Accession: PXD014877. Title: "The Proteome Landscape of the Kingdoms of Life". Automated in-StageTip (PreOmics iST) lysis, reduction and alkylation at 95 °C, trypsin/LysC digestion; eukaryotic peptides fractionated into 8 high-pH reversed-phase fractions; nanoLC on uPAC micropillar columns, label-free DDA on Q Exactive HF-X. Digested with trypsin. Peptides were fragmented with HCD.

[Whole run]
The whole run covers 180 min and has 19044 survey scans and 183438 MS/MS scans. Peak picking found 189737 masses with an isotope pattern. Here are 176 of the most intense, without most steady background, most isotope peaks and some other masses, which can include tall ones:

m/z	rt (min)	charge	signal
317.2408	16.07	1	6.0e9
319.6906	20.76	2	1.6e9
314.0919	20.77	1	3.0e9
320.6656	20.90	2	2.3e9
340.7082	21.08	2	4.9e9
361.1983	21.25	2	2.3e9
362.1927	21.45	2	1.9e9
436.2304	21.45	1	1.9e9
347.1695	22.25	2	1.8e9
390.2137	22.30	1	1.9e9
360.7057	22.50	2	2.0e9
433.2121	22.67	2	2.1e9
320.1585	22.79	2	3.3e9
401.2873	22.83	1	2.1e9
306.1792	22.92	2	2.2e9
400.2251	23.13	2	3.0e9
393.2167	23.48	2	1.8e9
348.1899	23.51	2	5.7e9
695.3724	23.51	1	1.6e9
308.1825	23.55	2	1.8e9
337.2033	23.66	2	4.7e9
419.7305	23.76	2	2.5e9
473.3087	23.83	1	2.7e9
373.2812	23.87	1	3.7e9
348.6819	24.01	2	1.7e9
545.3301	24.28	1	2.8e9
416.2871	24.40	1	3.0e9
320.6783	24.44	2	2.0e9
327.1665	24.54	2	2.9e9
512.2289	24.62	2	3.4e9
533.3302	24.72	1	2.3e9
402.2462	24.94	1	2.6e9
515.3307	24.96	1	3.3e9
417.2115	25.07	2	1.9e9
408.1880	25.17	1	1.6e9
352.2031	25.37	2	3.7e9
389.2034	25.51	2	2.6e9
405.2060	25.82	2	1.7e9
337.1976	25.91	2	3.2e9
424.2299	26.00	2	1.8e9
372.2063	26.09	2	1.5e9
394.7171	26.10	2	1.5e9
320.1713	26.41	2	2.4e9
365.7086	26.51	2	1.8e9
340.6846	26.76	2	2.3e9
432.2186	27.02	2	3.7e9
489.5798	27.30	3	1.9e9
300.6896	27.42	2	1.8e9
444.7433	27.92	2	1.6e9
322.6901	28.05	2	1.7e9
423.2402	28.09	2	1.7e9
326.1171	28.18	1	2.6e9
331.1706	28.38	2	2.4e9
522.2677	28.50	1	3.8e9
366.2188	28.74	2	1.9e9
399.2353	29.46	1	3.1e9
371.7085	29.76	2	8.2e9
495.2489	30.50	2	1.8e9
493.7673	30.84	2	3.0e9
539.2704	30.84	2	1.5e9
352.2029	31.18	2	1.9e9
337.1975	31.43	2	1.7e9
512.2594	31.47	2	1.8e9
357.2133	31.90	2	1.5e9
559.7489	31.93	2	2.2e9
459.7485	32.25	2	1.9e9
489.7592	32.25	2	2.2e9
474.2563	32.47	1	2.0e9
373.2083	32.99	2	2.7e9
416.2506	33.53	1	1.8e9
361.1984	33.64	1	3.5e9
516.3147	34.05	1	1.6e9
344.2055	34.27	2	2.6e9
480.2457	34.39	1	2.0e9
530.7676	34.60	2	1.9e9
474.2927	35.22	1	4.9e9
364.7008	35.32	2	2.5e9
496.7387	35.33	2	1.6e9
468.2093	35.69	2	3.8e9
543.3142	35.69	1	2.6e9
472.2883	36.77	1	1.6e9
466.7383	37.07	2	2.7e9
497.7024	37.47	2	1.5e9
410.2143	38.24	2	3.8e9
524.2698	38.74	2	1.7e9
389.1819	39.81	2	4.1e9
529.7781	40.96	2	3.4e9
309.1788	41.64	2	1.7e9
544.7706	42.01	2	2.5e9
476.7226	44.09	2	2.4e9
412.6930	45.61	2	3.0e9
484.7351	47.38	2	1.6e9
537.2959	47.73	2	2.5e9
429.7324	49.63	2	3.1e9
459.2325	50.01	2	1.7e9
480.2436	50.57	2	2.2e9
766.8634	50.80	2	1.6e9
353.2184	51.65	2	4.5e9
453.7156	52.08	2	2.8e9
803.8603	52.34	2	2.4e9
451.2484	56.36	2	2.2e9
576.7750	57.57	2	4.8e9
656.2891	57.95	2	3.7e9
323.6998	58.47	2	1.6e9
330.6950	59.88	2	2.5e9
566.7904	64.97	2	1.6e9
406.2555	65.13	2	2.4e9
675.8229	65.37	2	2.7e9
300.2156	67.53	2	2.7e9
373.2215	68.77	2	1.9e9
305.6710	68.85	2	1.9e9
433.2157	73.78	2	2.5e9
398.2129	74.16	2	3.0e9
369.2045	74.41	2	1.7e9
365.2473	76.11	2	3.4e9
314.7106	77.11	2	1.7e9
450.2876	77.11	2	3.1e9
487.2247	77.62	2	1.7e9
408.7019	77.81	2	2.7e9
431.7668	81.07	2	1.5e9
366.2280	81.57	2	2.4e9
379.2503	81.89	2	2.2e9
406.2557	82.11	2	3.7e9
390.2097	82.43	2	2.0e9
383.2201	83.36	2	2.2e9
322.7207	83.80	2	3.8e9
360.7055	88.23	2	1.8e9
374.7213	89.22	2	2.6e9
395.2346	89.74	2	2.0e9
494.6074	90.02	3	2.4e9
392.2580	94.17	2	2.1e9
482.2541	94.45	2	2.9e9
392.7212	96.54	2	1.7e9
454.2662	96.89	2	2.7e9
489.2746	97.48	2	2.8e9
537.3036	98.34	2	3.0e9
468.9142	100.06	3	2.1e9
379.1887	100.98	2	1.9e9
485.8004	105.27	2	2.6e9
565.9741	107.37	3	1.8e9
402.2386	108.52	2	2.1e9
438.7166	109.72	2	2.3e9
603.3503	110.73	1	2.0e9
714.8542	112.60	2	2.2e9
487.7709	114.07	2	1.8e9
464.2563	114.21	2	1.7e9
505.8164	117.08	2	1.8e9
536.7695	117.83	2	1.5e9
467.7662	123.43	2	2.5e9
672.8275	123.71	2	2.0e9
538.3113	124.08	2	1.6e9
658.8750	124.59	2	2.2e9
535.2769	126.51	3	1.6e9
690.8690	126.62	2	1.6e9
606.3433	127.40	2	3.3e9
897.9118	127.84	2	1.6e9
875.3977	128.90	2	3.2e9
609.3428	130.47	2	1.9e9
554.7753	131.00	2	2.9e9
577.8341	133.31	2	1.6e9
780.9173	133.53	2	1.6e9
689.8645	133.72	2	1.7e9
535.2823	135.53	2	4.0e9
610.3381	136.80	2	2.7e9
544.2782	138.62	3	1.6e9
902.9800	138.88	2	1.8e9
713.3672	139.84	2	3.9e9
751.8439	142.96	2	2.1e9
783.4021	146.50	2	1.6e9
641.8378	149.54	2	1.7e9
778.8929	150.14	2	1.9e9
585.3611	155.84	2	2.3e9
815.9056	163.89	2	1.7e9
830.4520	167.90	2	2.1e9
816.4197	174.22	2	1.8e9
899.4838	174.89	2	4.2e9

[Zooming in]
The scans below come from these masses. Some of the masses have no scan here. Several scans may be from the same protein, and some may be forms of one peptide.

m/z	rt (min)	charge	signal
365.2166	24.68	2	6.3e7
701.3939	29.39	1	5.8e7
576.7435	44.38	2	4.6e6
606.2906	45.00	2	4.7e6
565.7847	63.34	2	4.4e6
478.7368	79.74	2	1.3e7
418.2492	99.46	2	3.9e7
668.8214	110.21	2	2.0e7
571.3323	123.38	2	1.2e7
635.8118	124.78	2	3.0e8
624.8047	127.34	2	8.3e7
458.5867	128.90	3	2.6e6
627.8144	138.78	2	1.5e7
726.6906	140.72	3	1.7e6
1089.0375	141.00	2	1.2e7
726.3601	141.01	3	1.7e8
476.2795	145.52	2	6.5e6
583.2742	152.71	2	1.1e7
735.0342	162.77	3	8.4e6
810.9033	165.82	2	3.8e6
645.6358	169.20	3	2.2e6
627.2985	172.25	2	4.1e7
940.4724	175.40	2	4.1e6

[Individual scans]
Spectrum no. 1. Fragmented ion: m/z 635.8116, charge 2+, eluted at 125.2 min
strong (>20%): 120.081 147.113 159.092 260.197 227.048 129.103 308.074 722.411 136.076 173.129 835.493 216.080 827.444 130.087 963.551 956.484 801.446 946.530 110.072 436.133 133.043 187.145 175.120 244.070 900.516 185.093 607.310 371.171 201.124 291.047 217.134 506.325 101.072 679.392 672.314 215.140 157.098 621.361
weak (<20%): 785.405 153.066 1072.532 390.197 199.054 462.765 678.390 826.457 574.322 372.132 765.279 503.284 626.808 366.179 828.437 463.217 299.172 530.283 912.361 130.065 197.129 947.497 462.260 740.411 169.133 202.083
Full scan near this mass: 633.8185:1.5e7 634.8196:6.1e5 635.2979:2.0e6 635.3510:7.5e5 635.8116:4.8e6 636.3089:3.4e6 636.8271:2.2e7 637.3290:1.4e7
First choice: C[Carbamidomethyl]M[Oxidation]QLTDFVLK
Reliability: 99%
Protein: Large ribosomal subunit protein eL14 (RPL14, A0A8V0Z4Q7)
Peak annotations: 147.11 is y1, 260.20 is y2, 621.36 is y5, 722.41 is y6, 835.49 is y7, 963.55 is y8, 308.07 is b2, 436.13 is b3, 912.36 is b7, 129.10 is y1-H2O, 130.09 is y1-NH3, 946.53 is y8-NH3, 372.13 is b3-CH4SO, 133.04 is a1, 626.81 is prec-H2O^2+, 463.22 is int. TDFV, 101.07 is imm Q, 120.08 is imm F

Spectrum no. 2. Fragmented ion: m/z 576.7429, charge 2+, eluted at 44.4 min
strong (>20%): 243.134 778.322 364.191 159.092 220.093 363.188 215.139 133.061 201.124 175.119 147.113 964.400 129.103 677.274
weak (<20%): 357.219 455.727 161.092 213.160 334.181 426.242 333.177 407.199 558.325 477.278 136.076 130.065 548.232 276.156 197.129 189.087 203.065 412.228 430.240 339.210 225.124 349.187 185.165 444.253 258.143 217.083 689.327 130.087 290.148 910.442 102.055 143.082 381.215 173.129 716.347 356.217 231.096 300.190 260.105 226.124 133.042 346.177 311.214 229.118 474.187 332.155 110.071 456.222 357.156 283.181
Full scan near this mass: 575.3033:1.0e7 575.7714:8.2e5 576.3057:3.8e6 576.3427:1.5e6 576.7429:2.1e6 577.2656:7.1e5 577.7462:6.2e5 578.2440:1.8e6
First choice: TSWTEEEDR
Reliability: 99%
Protein: Transcriptional activator Myb (MYB, P01103)
Peak annotations: 175.12 is y1, 290.15 is y2, 548.23 is y4, 677.27 is y5, 778.32 is y6, 964.40 is y7, 189.09 is b2, 474.19 is y7-NH3^2+, 357.16 is b3-H2O, 161.09 is a2, 102.06 is imm E, 159.09 is imm W

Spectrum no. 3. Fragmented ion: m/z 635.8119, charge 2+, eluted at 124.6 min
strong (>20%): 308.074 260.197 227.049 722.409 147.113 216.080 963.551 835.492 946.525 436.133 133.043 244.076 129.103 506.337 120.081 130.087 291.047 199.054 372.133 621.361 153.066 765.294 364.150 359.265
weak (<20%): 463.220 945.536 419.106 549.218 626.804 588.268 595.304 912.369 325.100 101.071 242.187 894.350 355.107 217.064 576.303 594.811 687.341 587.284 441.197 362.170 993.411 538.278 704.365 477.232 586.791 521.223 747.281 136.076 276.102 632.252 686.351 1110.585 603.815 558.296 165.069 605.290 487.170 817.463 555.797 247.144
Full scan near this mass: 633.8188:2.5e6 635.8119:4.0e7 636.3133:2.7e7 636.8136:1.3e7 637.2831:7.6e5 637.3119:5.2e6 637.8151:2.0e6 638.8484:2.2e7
Same precursor as scan 1. The peaks in common include scan 1's b3, b7, y1, y2, y5, y6, y7 and y8.
First choice: C[Carbamidomethyl]M[Oxidation]QLTDFVLK
Reliability: 99%
Protein: Large ribosomal subunit protein eL14 (RPL14, A0A8V0Z4Q7)
Peak annotations: 147.11 is y1, 260.20 is y2, 359.27 is y3, 506.34 is y4, 621.36 is y5, 722.41 is y6, 835.49 is y7, 963.55 is y8, 1110.59 is y9, 555.80 is y9^2+, 308.07 is b2, 436.13 is b3, 549.22 is b4, 765.29 is b6, 912.37 is b7, 129.10 is y1-H2O, 130.09 is y1-NH3, 242.19 is y2-H2O, 945.54 is y8-H2O, 946.53 is y8-NH3, 244.08 is b2-CH4SO, 372.13 is b3-CH4SO, 419.11 is b3-NH3, 632.25 is b5-H2O, 747.28 is b6-H2O, 894.35 is b7-H2O, 993.41 is b8-H2O, 133.04 is a1, 521.22 is a4, 603.82 is prec-CH4SO^2+, 626.80 is prec-H2O^2+, 247.14 is int. FV, 276.10 is int. M[Oxidation]Q, 362.17 is int. DFV, 364.15 is int. TDF, 463.22 is int. TDFV, 477.23 is int. LTDF, 101.07 is imm Q, 120.08 is imm F

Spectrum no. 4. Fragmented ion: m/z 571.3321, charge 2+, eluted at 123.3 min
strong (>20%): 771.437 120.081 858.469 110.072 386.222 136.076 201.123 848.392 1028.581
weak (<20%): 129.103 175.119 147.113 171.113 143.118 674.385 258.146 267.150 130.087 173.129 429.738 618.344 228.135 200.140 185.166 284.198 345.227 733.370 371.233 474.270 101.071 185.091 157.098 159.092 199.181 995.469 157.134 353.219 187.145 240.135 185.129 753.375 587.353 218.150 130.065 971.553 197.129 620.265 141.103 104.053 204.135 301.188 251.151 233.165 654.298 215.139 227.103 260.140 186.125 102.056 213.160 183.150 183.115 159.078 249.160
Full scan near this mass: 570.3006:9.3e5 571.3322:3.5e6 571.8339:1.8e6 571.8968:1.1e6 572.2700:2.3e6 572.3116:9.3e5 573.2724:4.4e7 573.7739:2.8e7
First choice: LGISPSLEGLR
Reliability: 99%
Protein: Arginine--tRNA ligase, cytoplasmic (RARS1, Q5ZM11)
Peak annotations: 175.12 is y1, 345.23 is y3, 474.27 is y4, 587.35 is y5, 674.39 is y6, 771.44 is y7, 386.22 is y7^2+, 858.47 is y8, 429.74 is y8^2+, 971.55 is y9, 1028.58 is y10, 171.11 is b2, 284.20 is b3, 371.23 is b4, 353.22 is b4-H2O, 143.12 is a2, 157.10 is int. SP-CO, 173.13 is int. IS-CO, 183.12 is int. IS-H2O, 185.09 is int. SP, 201.12 is int. IS, 240.14 is int. GIS-H2O, 258.15 is int. GIS, 102.06 is imm E

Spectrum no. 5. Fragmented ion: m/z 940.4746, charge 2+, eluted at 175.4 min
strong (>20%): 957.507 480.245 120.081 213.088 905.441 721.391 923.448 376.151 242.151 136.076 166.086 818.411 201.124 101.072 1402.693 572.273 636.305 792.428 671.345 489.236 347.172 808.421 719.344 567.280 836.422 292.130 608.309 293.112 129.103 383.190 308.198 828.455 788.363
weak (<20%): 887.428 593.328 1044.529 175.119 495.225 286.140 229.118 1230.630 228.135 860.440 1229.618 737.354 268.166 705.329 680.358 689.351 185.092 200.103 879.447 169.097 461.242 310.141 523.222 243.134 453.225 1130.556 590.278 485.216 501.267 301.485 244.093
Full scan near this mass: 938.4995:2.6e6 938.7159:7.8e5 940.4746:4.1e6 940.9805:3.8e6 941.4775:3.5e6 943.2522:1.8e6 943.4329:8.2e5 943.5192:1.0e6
First choice: FPDYLTVSPPIGDLQAF
Reliability: 98%
Protein: Arginine--tRNA ligase, cytoplasmic (RARS1, Q5ZM11)
Peak annotations: 166.09 is y1, 957.51 is y9, 1044.53 is y10, 523.22 is b4, 636.31 is b5, 737.35 is b6, 836.42 is b7, 923.45 is b8, 1230.63 is b11, 1402.69 is b13, 347.17 is y3-H2O, 461.24 is y4-NH3, 719.34 is b6-H2O, 818.41 is b7-H2O, 905.44 is b8-H2O, 495.23 is a4, 608.31 is a5, 808.42 is a7, 268.17 is int. PIG, 286.14 is int. IGD, 308.20 is int. PPI, 376.15 is int. PDY, 480.25 is int. PPIGD, 489.24 is int. PDYL, 593.33 is int. PPIGDL, 689.35 is int. PDYLTV, 101.07 is imm Q, 120.08 is imm F, 136.08 is imm Y

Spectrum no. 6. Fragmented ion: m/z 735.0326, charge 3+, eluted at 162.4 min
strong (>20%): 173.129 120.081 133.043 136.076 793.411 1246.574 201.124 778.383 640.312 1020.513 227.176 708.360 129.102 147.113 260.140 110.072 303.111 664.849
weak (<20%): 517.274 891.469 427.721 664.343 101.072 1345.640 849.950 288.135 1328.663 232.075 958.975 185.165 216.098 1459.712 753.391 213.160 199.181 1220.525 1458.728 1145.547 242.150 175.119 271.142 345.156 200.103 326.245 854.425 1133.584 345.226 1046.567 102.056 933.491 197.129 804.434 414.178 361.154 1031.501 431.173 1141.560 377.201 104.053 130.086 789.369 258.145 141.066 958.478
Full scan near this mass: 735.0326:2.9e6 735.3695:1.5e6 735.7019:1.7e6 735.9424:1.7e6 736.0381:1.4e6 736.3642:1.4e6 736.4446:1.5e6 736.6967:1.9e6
First choice: [Delta:H(2)C(2)]-NFGC[Carbamidomethyl]LGISPSLEGLRDENAK
Reliability: 40%
Protein: Arginine--tRNA ligase, cytoplasmic (RARS1, Q5ZM11), if the peptide is right
Peak annotations: 147.11 is y1, 1031.50 is y9, 1328.66 is y12, 664.85 is y12^2+, 708.36 is y13^2+, 793.41 is y15^2+, 849.95 is y16^2+, 958.48 is y18^2+, 141.07 is b1, 288.14 is b2, 345.16 is b3, 129.10 is y1-H2O, 130.09 is y1-NH3, 201.12 is y2-NH3, 260.14 is a2, 258.15 is int. GIS, 102.06 is imm E, 120.08 is imm F, 133.04 is imm C(cam), 958.98 is y18^2+ iso1

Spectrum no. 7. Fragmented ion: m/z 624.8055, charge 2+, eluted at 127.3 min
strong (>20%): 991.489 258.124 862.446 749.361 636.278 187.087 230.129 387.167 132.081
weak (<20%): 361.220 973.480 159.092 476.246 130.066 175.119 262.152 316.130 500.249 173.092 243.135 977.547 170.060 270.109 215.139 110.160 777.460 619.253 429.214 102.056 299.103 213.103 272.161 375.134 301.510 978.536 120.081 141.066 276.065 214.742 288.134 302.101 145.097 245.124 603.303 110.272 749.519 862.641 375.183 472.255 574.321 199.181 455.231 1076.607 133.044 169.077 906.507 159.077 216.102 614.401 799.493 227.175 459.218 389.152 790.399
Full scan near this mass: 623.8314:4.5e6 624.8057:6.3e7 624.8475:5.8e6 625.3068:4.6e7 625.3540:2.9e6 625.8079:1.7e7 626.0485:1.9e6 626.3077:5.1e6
First choice: AWELIC[Carbamidomethyl]DVSR
Reliability: 99%
Protein: Arginine--tRNA ligase, cytoplasmic (RARS1, Q5ZM11)
Peak annotations: 175.12 is y1, 262.15 is y2, 361.22 is y3, 476.25 is y4, 636.28 is y5, 749.36 is y6, 375.18 is y6^2+, 862.45 is y7, 991.49 is y8, 258.12 is b2, 387.17 is b3, 500.25 is b4, 245.12 is y2-NH3, 459.22 is y4-NH3, 619.25 is y5-NH3, 973.48 is y8-H2O, 230.13 is a2, 472.26 is a4, 199.18 is int. LI-CO, 215.14 is int. EL-CO, 227.18 is int. LI, 243.14 is int. EL, 276.07 is int. C[Carbamidomethyl]D, 288.13 is int. WE-CO, 316.13 is int. WE, 375.13 is int. C[Carbamidomethyl]DV, 389.15 is int. IC[Carbamidomethyl]D, 429.21 is int. WEL, 102.06 is imm E, 133.04 is imm C(cam), 159.09 is imm W

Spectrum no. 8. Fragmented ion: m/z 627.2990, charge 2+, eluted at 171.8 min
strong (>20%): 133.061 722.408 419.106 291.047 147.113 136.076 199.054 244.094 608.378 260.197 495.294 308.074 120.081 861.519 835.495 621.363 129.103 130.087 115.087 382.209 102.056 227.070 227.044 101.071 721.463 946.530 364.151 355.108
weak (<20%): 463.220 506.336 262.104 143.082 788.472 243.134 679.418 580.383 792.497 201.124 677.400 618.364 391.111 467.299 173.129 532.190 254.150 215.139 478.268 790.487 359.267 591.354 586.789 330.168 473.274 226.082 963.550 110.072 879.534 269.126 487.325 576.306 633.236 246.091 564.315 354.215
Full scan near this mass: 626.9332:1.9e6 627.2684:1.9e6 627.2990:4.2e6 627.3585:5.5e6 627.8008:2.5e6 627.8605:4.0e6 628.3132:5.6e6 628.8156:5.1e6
Compared with scan 1, the neutral mass is about 17.03 Da lighter. Shared peaks include that scan's y1, y2, y5, y6, y7 and y8. Shifted by that mass: that scan's b2 to 291.05, b3 to 419.11.
First choice: C[Pyro-carbamidomethyl]M[Oxidation]QLTDFVLK
Reliability: 90%
Protein: Large ribosomal subunit protein eL14 (RPL14, A0A8V0Z4Q7)
Peak annotations: 147.11 is y1, 260.20 is y2, 359.27 is y3, 506.34 is y4, 621.36 is y5, 722.41 is y6, 835.50 is y7, 963.55 is y8, 291.05 is b2, 419.11 is b3, 532.19 is b4, 633.24 is b5, 129.10 is y1-H2O, 130.09 is y1-NH3, 946.53 is y8-NH3, 473.27 is y8-H2O^2+, 355.11 is b3-CH4SO, 391.11 is a3, 330.17 is int. LTD, 364.15 is int. TDF, 463.22 is int. TDFV, 101.07 is imm Q, 120.08 is imm F

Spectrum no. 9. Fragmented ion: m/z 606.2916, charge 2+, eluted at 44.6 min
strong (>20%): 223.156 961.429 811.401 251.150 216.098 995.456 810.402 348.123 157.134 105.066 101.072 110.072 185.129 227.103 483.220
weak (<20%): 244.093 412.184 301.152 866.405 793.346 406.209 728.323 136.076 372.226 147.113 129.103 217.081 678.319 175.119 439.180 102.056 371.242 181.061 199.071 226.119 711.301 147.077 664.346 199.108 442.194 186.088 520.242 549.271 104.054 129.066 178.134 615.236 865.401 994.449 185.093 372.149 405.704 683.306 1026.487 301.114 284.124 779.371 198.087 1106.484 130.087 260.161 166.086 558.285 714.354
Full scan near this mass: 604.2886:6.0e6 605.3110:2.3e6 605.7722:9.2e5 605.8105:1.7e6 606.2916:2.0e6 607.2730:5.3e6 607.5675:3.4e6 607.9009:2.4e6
First choice: HIPAN[Deamidated]EC[Carbamidomethyl]IEK
Reliability: 98%
Protein: Arginine--tRNA ligase, cytoplasmic (RARS1, Q5ZM11)
Peak annotations: 147.11 is y1, 549.27 is y4, 678.32 is y5, 793.35 is y6, 961.43 is y8, 251.15 is b2, 129.10 is y1-H2O, 130.09 is y1-NH3, 223.16 is a2, 284.12 is int. PAN[Deamidated], 102.06 is imm E, 110.07 is imm H

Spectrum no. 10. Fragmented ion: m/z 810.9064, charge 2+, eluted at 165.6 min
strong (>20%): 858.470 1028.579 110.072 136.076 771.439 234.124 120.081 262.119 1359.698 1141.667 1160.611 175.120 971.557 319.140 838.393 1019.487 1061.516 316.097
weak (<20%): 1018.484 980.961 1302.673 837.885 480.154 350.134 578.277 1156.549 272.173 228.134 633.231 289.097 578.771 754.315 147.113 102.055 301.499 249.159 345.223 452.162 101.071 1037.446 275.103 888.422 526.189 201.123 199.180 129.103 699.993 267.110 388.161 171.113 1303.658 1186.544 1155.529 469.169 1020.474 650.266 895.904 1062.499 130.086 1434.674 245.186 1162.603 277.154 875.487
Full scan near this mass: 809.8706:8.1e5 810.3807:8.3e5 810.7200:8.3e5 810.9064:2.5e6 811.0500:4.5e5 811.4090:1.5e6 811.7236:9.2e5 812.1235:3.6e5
First choice: none found

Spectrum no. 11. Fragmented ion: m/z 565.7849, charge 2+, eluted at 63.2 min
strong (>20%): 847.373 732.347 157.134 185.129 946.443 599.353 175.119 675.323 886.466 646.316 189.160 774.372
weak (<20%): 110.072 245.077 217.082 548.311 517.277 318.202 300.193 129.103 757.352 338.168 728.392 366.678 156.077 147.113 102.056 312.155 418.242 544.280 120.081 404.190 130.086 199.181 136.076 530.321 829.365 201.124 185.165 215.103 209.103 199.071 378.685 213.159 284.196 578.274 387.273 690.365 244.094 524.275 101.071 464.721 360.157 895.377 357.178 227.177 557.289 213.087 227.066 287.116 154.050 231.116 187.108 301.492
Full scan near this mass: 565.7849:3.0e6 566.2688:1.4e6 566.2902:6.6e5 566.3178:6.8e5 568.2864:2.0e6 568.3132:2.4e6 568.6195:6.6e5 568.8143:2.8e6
First choice: ALVDGPC[Carbamidomethyl]SGVR
Reliability: 99%
Protein: Large ribosomal subunit protein eL14 (RPL14, A0A8V0Z4Q7)
Peak annotations: 175.12 is y1, 418.24 is y4, 578.27 is y5, 675.32 is y6, 338.17 is y6^2+, 732.35 is y7, 366.68 is y7^2+, 847.37 is y8, 946.44 is y9, 185.13 is b2, 284.20 is b3, 829.37 is y8-H2O, 464.72 is y9-H2O^2+, 157.13 is a2, 185.17 is int. LV-CO, 187.11 is int. VD-CO, 213.16 is int. LV, 215.10 is int. VD

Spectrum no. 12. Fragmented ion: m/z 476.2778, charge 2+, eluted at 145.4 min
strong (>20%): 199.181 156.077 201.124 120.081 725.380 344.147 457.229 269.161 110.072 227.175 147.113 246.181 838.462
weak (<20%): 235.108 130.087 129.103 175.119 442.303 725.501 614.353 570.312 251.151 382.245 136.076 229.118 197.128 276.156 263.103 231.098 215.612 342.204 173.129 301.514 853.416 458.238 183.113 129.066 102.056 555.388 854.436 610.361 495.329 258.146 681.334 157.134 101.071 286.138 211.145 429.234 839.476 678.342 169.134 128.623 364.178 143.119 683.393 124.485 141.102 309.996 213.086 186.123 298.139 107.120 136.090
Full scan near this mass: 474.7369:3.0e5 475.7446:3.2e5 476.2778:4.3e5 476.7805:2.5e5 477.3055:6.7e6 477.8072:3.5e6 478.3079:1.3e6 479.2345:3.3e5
First choice: ILDDLLLH
Reliability: 99%
Protein: Arginine--tRNA ligase, cytoplasmic (RARS1, Q5ZM11)
Peak annotations: 156.08 is y1, 269.16 is y2, 382.25 is y3, 495.33 is y4, 610.36 is y5, 725.38 is y6, 838.46 is y7, 227.18 is b2, 342.20 is b3, 457.23 is b4, 570.31 is b5, 683.39 is b6, 251.15 is y2-H2O, 199.18 is a2, 429.23 is a4, 201.12 is int. LD-CO, 229.12 is int. LD, 344.15 is int. LDD, 110.07 is imm H

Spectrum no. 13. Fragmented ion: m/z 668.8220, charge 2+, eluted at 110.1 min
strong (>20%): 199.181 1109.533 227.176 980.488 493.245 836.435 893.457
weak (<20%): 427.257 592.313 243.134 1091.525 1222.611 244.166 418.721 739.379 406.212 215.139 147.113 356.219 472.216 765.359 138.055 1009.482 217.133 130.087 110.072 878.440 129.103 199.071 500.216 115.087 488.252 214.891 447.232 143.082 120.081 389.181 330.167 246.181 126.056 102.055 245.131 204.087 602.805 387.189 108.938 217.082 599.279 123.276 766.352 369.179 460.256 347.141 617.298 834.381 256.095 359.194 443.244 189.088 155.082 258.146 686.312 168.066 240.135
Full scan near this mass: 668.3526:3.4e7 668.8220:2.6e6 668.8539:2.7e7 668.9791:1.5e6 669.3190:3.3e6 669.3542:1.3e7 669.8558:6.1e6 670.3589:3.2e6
First choice: AAGQMIGWYDPK
Reliability: 80%
Protein: Arginine--tRNA ligase, cytoplasmic (RARS1, Q5ZM11), if the peptide is right
Peak annotations: 147.11 is y1, 244.17 is y2, 359.19 is y3, 765.36 is y6, 878.44 is y7, 1009.48 is y8, 143.08 is b2, 129.10 is y1-H2O, 130.09 is y1-NH3, 115.09 is a2

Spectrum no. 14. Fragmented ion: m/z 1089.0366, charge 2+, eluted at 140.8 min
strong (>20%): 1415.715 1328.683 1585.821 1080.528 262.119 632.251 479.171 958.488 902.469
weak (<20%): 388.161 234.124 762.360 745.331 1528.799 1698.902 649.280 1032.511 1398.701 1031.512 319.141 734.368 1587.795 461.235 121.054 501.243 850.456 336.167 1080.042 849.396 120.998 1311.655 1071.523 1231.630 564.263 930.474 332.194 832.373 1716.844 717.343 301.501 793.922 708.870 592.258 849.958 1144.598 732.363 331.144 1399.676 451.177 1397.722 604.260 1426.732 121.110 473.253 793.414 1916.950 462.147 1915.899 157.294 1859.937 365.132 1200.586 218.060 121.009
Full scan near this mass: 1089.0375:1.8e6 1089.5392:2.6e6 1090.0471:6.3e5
First choice: NFGC[Carbamidomethyl]LGISPSLEGLRDENAK
Reliability: 99%
Protein: Arginine--tRNA ligase, cytoplasmic (RARS1, Q5ZM11)
Peak annotations: 332.19 is y3, 461.24 is y4, 732.36 is y6, 902.47 is y8, 1031.51 is y9, 1144.60 is y10, 1231.63 is y11, 1328.68 is y12, 1415.72 is y13, 1528.80 is y14, 1585.82 is y15, 793.41 is y15^2+, 1698.90 is y16, 849.96 is y16^2+, 958.49 is y18^2+, 262.12 is b2, 319.14 is b3, 479.17 is b4, 592.26 is b5, 649.28 is b6, 762.36 is b7, 849.40 is b8, 1716.84 is b16, 1311.66 is y12-NH3, 1397.72 is y13-H2O, 1398.70 is y13-NH3, 462.15 is b4-NH3, 632.25 is b6-NH3, 745.33 is b7-NH3, 832.37 is b8-NH3, 234.12 is a2, 451.18 is a4, 564.26 is a5, 734.37 is a7, 1080.04 is prec-H2O^2+, 1080.53 is prec-NH3^2+, 218.06 is int. GC[Carbamidomethyl], 331.14 is int. GC[Carbamidomethyl]L, 793.92 is y15^2+ iso1, 850.46 is y16^2+ iso1, 1032.51 is y9 iso1

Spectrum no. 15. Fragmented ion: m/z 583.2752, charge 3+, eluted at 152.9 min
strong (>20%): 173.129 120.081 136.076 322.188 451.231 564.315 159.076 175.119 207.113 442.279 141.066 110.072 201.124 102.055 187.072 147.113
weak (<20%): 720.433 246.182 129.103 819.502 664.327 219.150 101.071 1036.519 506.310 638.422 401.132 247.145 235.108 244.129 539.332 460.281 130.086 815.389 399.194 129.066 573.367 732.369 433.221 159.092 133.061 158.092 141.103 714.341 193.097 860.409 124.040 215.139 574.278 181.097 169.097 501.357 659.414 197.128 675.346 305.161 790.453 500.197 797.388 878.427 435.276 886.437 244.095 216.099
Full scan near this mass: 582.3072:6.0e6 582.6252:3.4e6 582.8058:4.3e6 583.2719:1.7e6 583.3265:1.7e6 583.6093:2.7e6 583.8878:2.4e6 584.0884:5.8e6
First choice: GESFYQDMMK[Carbamidomethyl]DIVK
Reliability: 70%
Protein: Arginine--tRNA ligase, cytoplasmic (RARS1, Q5ZM11), if the peptide is right
Peak annotations: 147.11 is y1, 246.18 is y2, 659.41 is y5, 790.45 is y6, 1036.52 is y8, 664.33 is y10^2+, 187.07 is b2, 129.10 is y1-H2O, 130.09 is y1-NH3, 574.28 is y9-NH3^2+, 159.08 is a2, 101.07 is imm Q, 102.06 is imm E, 120.08 is imm F, 136.08 is imm Y

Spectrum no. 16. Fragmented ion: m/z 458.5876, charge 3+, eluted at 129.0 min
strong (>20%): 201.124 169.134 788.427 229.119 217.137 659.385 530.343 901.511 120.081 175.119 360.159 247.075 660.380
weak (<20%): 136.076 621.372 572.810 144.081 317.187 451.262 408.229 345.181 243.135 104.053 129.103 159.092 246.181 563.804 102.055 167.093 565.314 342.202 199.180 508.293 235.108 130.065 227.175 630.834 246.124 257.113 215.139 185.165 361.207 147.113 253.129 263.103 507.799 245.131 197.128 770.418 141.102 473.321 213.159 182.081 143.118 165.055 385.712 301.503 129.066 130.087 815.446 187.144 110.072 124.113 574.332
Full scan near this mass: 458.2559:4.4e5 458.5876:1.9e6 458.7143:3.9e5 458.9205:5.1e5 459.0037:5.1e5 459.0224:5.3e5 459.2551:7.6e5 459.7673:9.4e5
First choice: LMDLLEEGLK[Carbamidomethyl]R
Reliability: 70%
Protein: Arginine--tRNA ligase, cytoplasmic (RARS1, Q5ZM11), if the peptide is right
Peak annotations: 175.12 is y1, 473.32 is y3, 530.34 is y4, 659.39 is y5, 788.43 is y6, 901.51 is y7, 451.26 is y7^2+, 507.80 is y8^2+, 565.31 is y9^2+, 630.83 is y10^2+, 245.13 is b2, 360.16 is b3, 770.42 is y6-H2O, 385.71 is y6-H2O^2+, 217.14 is a2, 342.20 is int. DLL, 102.06 is imm E, 104.05 is imm M

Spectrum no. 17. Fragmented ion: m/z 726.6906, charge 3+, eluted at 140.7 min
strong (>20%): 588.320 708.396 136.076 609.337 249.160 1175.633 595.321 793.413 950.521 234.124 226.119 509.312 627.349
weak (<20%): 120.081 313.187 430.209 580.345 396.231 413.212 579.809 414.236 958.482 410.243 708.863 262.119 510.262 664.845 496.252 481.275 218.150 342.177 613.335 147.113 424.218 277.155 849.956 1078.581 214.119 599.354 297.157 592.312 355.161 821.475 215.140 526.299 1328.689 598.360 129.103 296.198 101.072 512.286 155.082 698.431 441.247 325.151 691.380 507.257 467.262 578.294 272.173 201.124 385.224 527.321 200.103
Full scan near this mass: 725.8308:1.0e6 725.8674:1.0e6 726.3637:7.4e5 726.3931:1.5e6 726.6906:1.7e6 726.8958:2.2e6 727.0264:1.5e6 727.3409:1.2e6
First choice: NFGC[Carbamidomethyl]LGISPSLEGLRDENAK as its M+1 isotope
Reliability: 80%
Protein: Arginine--tRNA ligase, cytoplasmic (RARS1, Q5ZM11), if the peptide is right
Peak annotations: 147.11 is y1, 218.15 is y2, 1328.69 is y12, 664.85 is y12^2+, 793.41 is y15^2+, 849.96 is y16^2+, 958.48 is y18^2+, 262.12 is b2, 129.10 is y1-H2O, 201.12 is y2-NH3, 507.26 is y9-H2O^2+, 234.12 is a2, 120.08 is imm F

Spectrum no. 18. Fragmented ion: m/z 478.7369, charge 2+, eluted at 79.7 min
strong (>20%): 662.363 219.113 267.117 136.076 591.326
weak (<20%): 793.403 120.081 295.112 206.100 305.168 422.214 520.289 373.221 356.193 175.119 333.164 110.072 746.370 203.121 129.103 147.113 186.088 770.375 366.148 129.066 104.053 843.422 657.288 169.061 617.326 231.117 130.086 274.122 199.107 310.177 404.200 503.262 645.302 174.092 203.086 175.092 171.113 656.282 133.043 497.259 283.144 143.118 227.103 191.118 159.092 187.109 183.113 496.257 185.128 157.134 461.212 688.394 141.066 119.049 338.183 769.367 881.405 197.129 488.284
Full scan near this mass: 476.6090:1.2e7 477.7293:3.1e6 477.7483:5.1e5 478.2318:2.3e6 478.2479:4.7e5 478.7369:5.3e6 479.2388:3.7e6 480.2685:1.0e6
First choice: YMAAFPTR
Reliability: 95%
Protein: Transcriptional activator Myb (MYB, P01103)
Peak annotations: 175.12 is y1, 373.22 is y3, 520.29 is y4, 591.33 is y5, 662.36 is y6, 793.40 is y7, 295.11 is b2, 366.15 is b3, 356.19 is y3-NH3, 503.26 is y4-NH3, 267.12 is a2, 171.11 is int. PT-CO, 175.09 is int. MA-CO, 191.12 is int. AF-CO, 199.11 is int. PT, 203.09 is int. MA, 219.11 is int. AF, 274.12 is int. MAA, 104.05 is imm M, 120.08 is imm F, 136.08 is imm Y

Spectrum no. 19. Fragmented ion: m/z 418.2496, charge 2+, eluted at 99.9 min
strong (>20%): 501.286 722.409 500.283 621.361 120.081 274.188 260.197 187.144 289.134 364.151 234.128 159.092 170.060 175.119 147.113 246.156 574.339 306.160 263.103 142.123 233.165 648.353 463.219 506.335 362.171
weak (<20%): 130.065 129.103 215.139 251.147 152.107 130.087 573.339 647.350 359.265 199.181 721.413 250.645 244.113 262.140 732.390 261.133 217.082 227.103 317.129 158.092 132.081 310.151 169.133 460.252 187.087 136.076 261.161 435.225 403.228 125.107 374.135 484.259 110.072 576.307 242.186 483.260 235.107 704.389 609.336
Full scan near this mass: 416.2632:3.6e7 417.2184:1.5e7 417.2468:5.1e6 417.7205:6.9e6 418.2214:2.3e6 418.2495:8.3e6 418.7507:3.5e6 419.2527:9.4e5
Against scan 1, the neutral mass is about 435.12 Da lighter. Shared peaks include that scan's y1, y2, y5 and y6.
First choice: LTDFVLK
Reliability: 98%
Protein: Large ribosomal subunit protein eL14 (RPL14, A0A8V0Z4Q7)
Peak annotations: 147.11 is y1, 260.20 is y2, 359.27 is y3, 506.34 is y4, 621.36 is y5, 722.41 is y6, 215.14 is b2, 576.31 is b5, 129.10 is y1-H2O, 130.09 is y1-NH3, 242.19 is y2-H2O, 187.14 is a2, 362.17 is int. DFV, 364.15 is int. TDF, 463.22 is int. TDFV, 120.08 is imm F

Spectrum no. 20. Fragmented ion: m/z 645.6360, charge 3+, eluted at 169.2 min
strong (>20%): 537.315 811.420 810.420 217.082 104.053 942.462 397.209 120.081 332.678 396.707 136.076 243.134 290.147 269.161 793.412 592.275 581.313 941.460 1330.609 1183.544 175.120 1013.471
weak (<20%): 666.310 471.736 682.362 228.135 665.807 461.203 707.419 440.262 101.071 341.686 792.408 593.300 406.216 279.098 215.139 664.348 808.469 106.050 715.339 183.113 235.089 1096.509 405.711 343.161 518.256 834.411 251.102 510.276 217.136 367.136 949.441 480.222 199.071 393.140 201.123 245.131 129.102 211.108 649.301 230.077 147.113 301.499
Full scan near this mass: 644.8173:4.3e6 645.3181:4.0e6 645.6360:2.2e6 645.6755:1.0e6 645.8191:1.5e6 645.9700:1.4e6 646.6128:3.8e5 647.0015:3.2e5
First choice: LNDYVFSFDK[Carbamidomethyl]MLDDR
Reliability: 80%
Other possibilities: INDYVFSFDK[Carbamidomethyl]MLDDR (prob. 10%)
Protein: Arginine--tRNA ligase, cytoplasmic (RARS1, Q5ZM11)
Peak annotations for the first candidate: 175.12 is y1, 290.15 is y2, 518.26 is y4, 649.30 is y5, 834.41 is y6, 949.44 is y7, 1096.51 is y8, 1183.54 is y9, 592.28 is y9^2+, 1330.61 is y10, 665.81 is y10^2+, 715.34 is y11^2+, 228.14 is b2, 343.16 is b3, 211.11 is b2-NH3, 393.14 is int. NDY, 104.05 is imm M, 120.08 is imm F, 136.08 is imm Y, 666.31 is y10^2+ iso1

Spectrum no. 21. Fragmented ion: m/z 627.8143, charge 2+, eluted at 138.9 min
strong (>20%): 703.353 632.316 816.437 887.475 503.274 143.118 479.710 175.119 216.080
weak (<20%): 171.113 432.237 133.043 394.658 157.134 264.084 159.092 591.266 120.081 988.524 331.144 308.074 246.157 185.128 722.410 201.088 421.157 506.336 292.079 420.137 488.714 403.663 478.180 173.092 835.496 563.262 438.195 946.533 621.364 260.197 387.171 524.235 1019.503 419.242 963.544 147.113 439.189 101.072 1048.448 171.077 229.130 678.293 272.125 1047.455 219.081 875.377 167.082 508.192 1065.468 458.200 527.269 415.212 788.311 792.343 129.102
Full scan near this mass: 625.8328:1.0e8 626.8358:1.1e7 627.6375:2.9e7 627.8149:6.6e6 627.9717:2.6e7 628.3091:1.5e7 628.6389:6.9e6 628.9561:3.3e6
Against scan 1, the neutral mass is about 15.99 Da lighter. Shared peaks include that scan's y1, y2, y5, y6 and y7. Shifted by that mass: scan 1's b2 to 292.08, b3 to 420.14.
First choice: C[Carbamidomethyl]MQLTDFVLK
Reliability: 90%
Protein: Large ribosomal subunit protein eL14 (RPL14, A0A8V0Z4Q7)
Peak annotations: 147.11 is y1, 260.20 is y2, 506.34 is y4, 621.36 is y5, 722.41 is y6, 835.50 is y7, 292.08 is b2, 420.14 is b3, 129.10 is y1-H2O, 946.53 is y8-NH3, 133.04 is a1, 264.08 is a2, 101.07 is imm Q, 120.08 is imm F

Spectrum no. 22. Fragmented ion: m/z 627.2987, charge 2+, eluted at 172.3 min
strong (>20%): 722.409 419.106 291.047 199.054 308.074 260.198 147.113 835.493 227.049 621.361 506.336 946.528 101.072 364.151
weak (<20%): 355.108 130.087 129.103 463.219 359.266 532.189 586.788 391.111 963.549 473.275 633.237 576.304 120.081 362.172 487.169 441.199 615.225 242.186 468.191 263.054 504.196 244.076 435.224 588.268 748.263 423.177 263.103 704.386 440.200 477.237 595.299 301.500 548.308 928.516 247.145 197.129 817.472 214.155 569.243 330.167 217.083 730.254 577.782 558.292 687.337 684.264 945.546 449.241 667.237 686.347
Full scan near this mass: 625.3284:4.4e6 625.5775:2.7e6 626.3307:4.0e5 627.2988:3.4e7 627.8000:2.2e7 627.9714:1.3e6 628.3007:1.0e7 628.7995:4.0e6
Same precursor as scan 8. Recurring here: scan 8's y1, y2, y3, y4, y5, y6, y7 and y8.
First choice: C[Pyro-carbamidomethyl]M[Oxidation]QLTDFVLK
Reliability: 90%
Protein: Large ribosomal subunit protein eL14 (RPL14, A0A8V0Z4Q7)
Peak annotations: 147.11 is y1, 260.20 is y2, 359.27 is y3, 506.34 is y4, 621.36 is y5, 722.41 is y6, 835.49 is y7, 963.55 is y8, 291.05 is b2, 419.11 is b3, 532.19 is b4, 633.24 is b5, 748.26 is b6, 129.10 is y1-H2O, 130.09 is y1-NH3, 242.19 is y2-H2O, 945.55 is y8-H2O, 946.53 is y8-NH3, 473.28 is y8-H2O^2+, 227.05 is b2-CH4SO, 355.11 is b3-CH4SO, 468.19 is b4-CH4SO, 569.24 is b5-CH4SO, 615.23 is b5-H2O, 684.26 is b6-CH4SO, 730.25 is b6-H2O, 263.05 is a2, 391.11 is a3, 504.20 is a4, 595.30 is prec-CH4SO^2+, 217.08 is int. TD, 247.15 is int. FV, 263.10 is int. DF, 330.17 is int. LTD, 362.17 is int. DFV, 364.15 is int. TDF, 463.22 is int. TDFV, 477.24 is int. LTDF, 101.07 is imm Q, 120.08 is imm F

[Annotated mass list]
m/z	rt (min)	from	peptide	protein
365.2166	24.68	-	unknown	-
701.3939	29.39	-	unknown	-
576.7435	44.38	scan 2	TSWTEEEDR	MYB
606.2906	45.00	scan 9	HIPAN[Deamidated]EC[Carbamidomethyl]IEK	RARS1
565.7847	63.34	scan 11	ALVDGPC[Carbamidomethyl]SGVR	RPL14
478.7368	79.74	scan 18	YMAAFPTR	MYB
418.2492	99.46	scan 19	LTDFVLK	RPL14
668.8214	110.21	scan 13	AAGQMIGWYDPK (uncertain)	RARS1, if the peptide is right
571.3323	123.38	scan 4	LGISPSLEGLR	RARS1
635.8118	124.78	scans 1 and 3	C[Carbamidomethyl]M[Oxidation]QLTDFVLK	RPL14
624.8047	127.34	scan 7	AWELIC[Carbamidomethyl]DVSR	RARS1
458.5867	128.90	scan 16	LMDLLEEGLK[Carbamidomethyl]R (uncertain)	RARS1, if the peptide is right
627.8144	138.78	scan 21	C[Carbamidomethyl]MQLTDFVLK	RPL14
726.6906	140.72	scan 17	NFGC[Carbamidomethyl]LGISPSLEGLRDENAK as its M+1 isotope (uncertain)	RARS1, if the peptide is right
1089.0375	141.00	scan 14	NFGC[Carbamidomethyl]LGISPSLEGLRDENAK	RARS1
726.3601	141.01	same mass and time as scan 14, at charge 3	NFGC[Carbamidomethyl]LGISPSLEGLRDENAK	RARS1
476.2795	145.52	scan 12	ILDDLLLH	RARS1
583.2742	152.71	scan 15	GESFYQDMMK[Carbamidomethyl]DIVK (uncertain)	RARS1, if the peptide is right
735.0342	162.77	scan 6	[Delta:H(2)C(2)]-NFGC[Carbamidomethyl]LGISPSLEGLRDENAK (only a guess)	RARS1, if the peptide is right
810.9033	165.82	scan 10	unknown	-
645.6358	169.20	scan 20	LNDYVFSFDK[Carbamidomethyl]MLDDR (I or L uncertain)	RARS1
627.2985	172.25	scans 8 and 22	C[Pyro-carbamidomethyl]M[Oxidation]QLTDFVLK	RPL14
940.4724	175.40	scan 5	FPDYLTVSPPIGDLQAF	RARS1

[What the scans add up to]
- Scans 1, 3, 8, 11, 19, 21 and 22: 3 peptides of Large ribosomal subunit protein eL14 (RPL14, A0A8V0Z4Q7). These scans cover residues 45-55 and 63-72 of its 155 residues.
- Scans 2 and 18: 2 peptides of Transcriptional activator Myb (MYB, P01103). These scans cover residues 145-153 and 630-637 of its 641 residues.
- Scans 4, 5, 7, 9, 12, 14 and 20: 7 peptides of Arginine--tRNA ligase, cytoplasmic (RARS1, Q5ZM11). These scans cover residues 31-50, 145-154, 257-273, 308-317, 514-528 and 589-596 of its 661 residues. Scans 6, 13, 15, 16 and 17 may belong here too.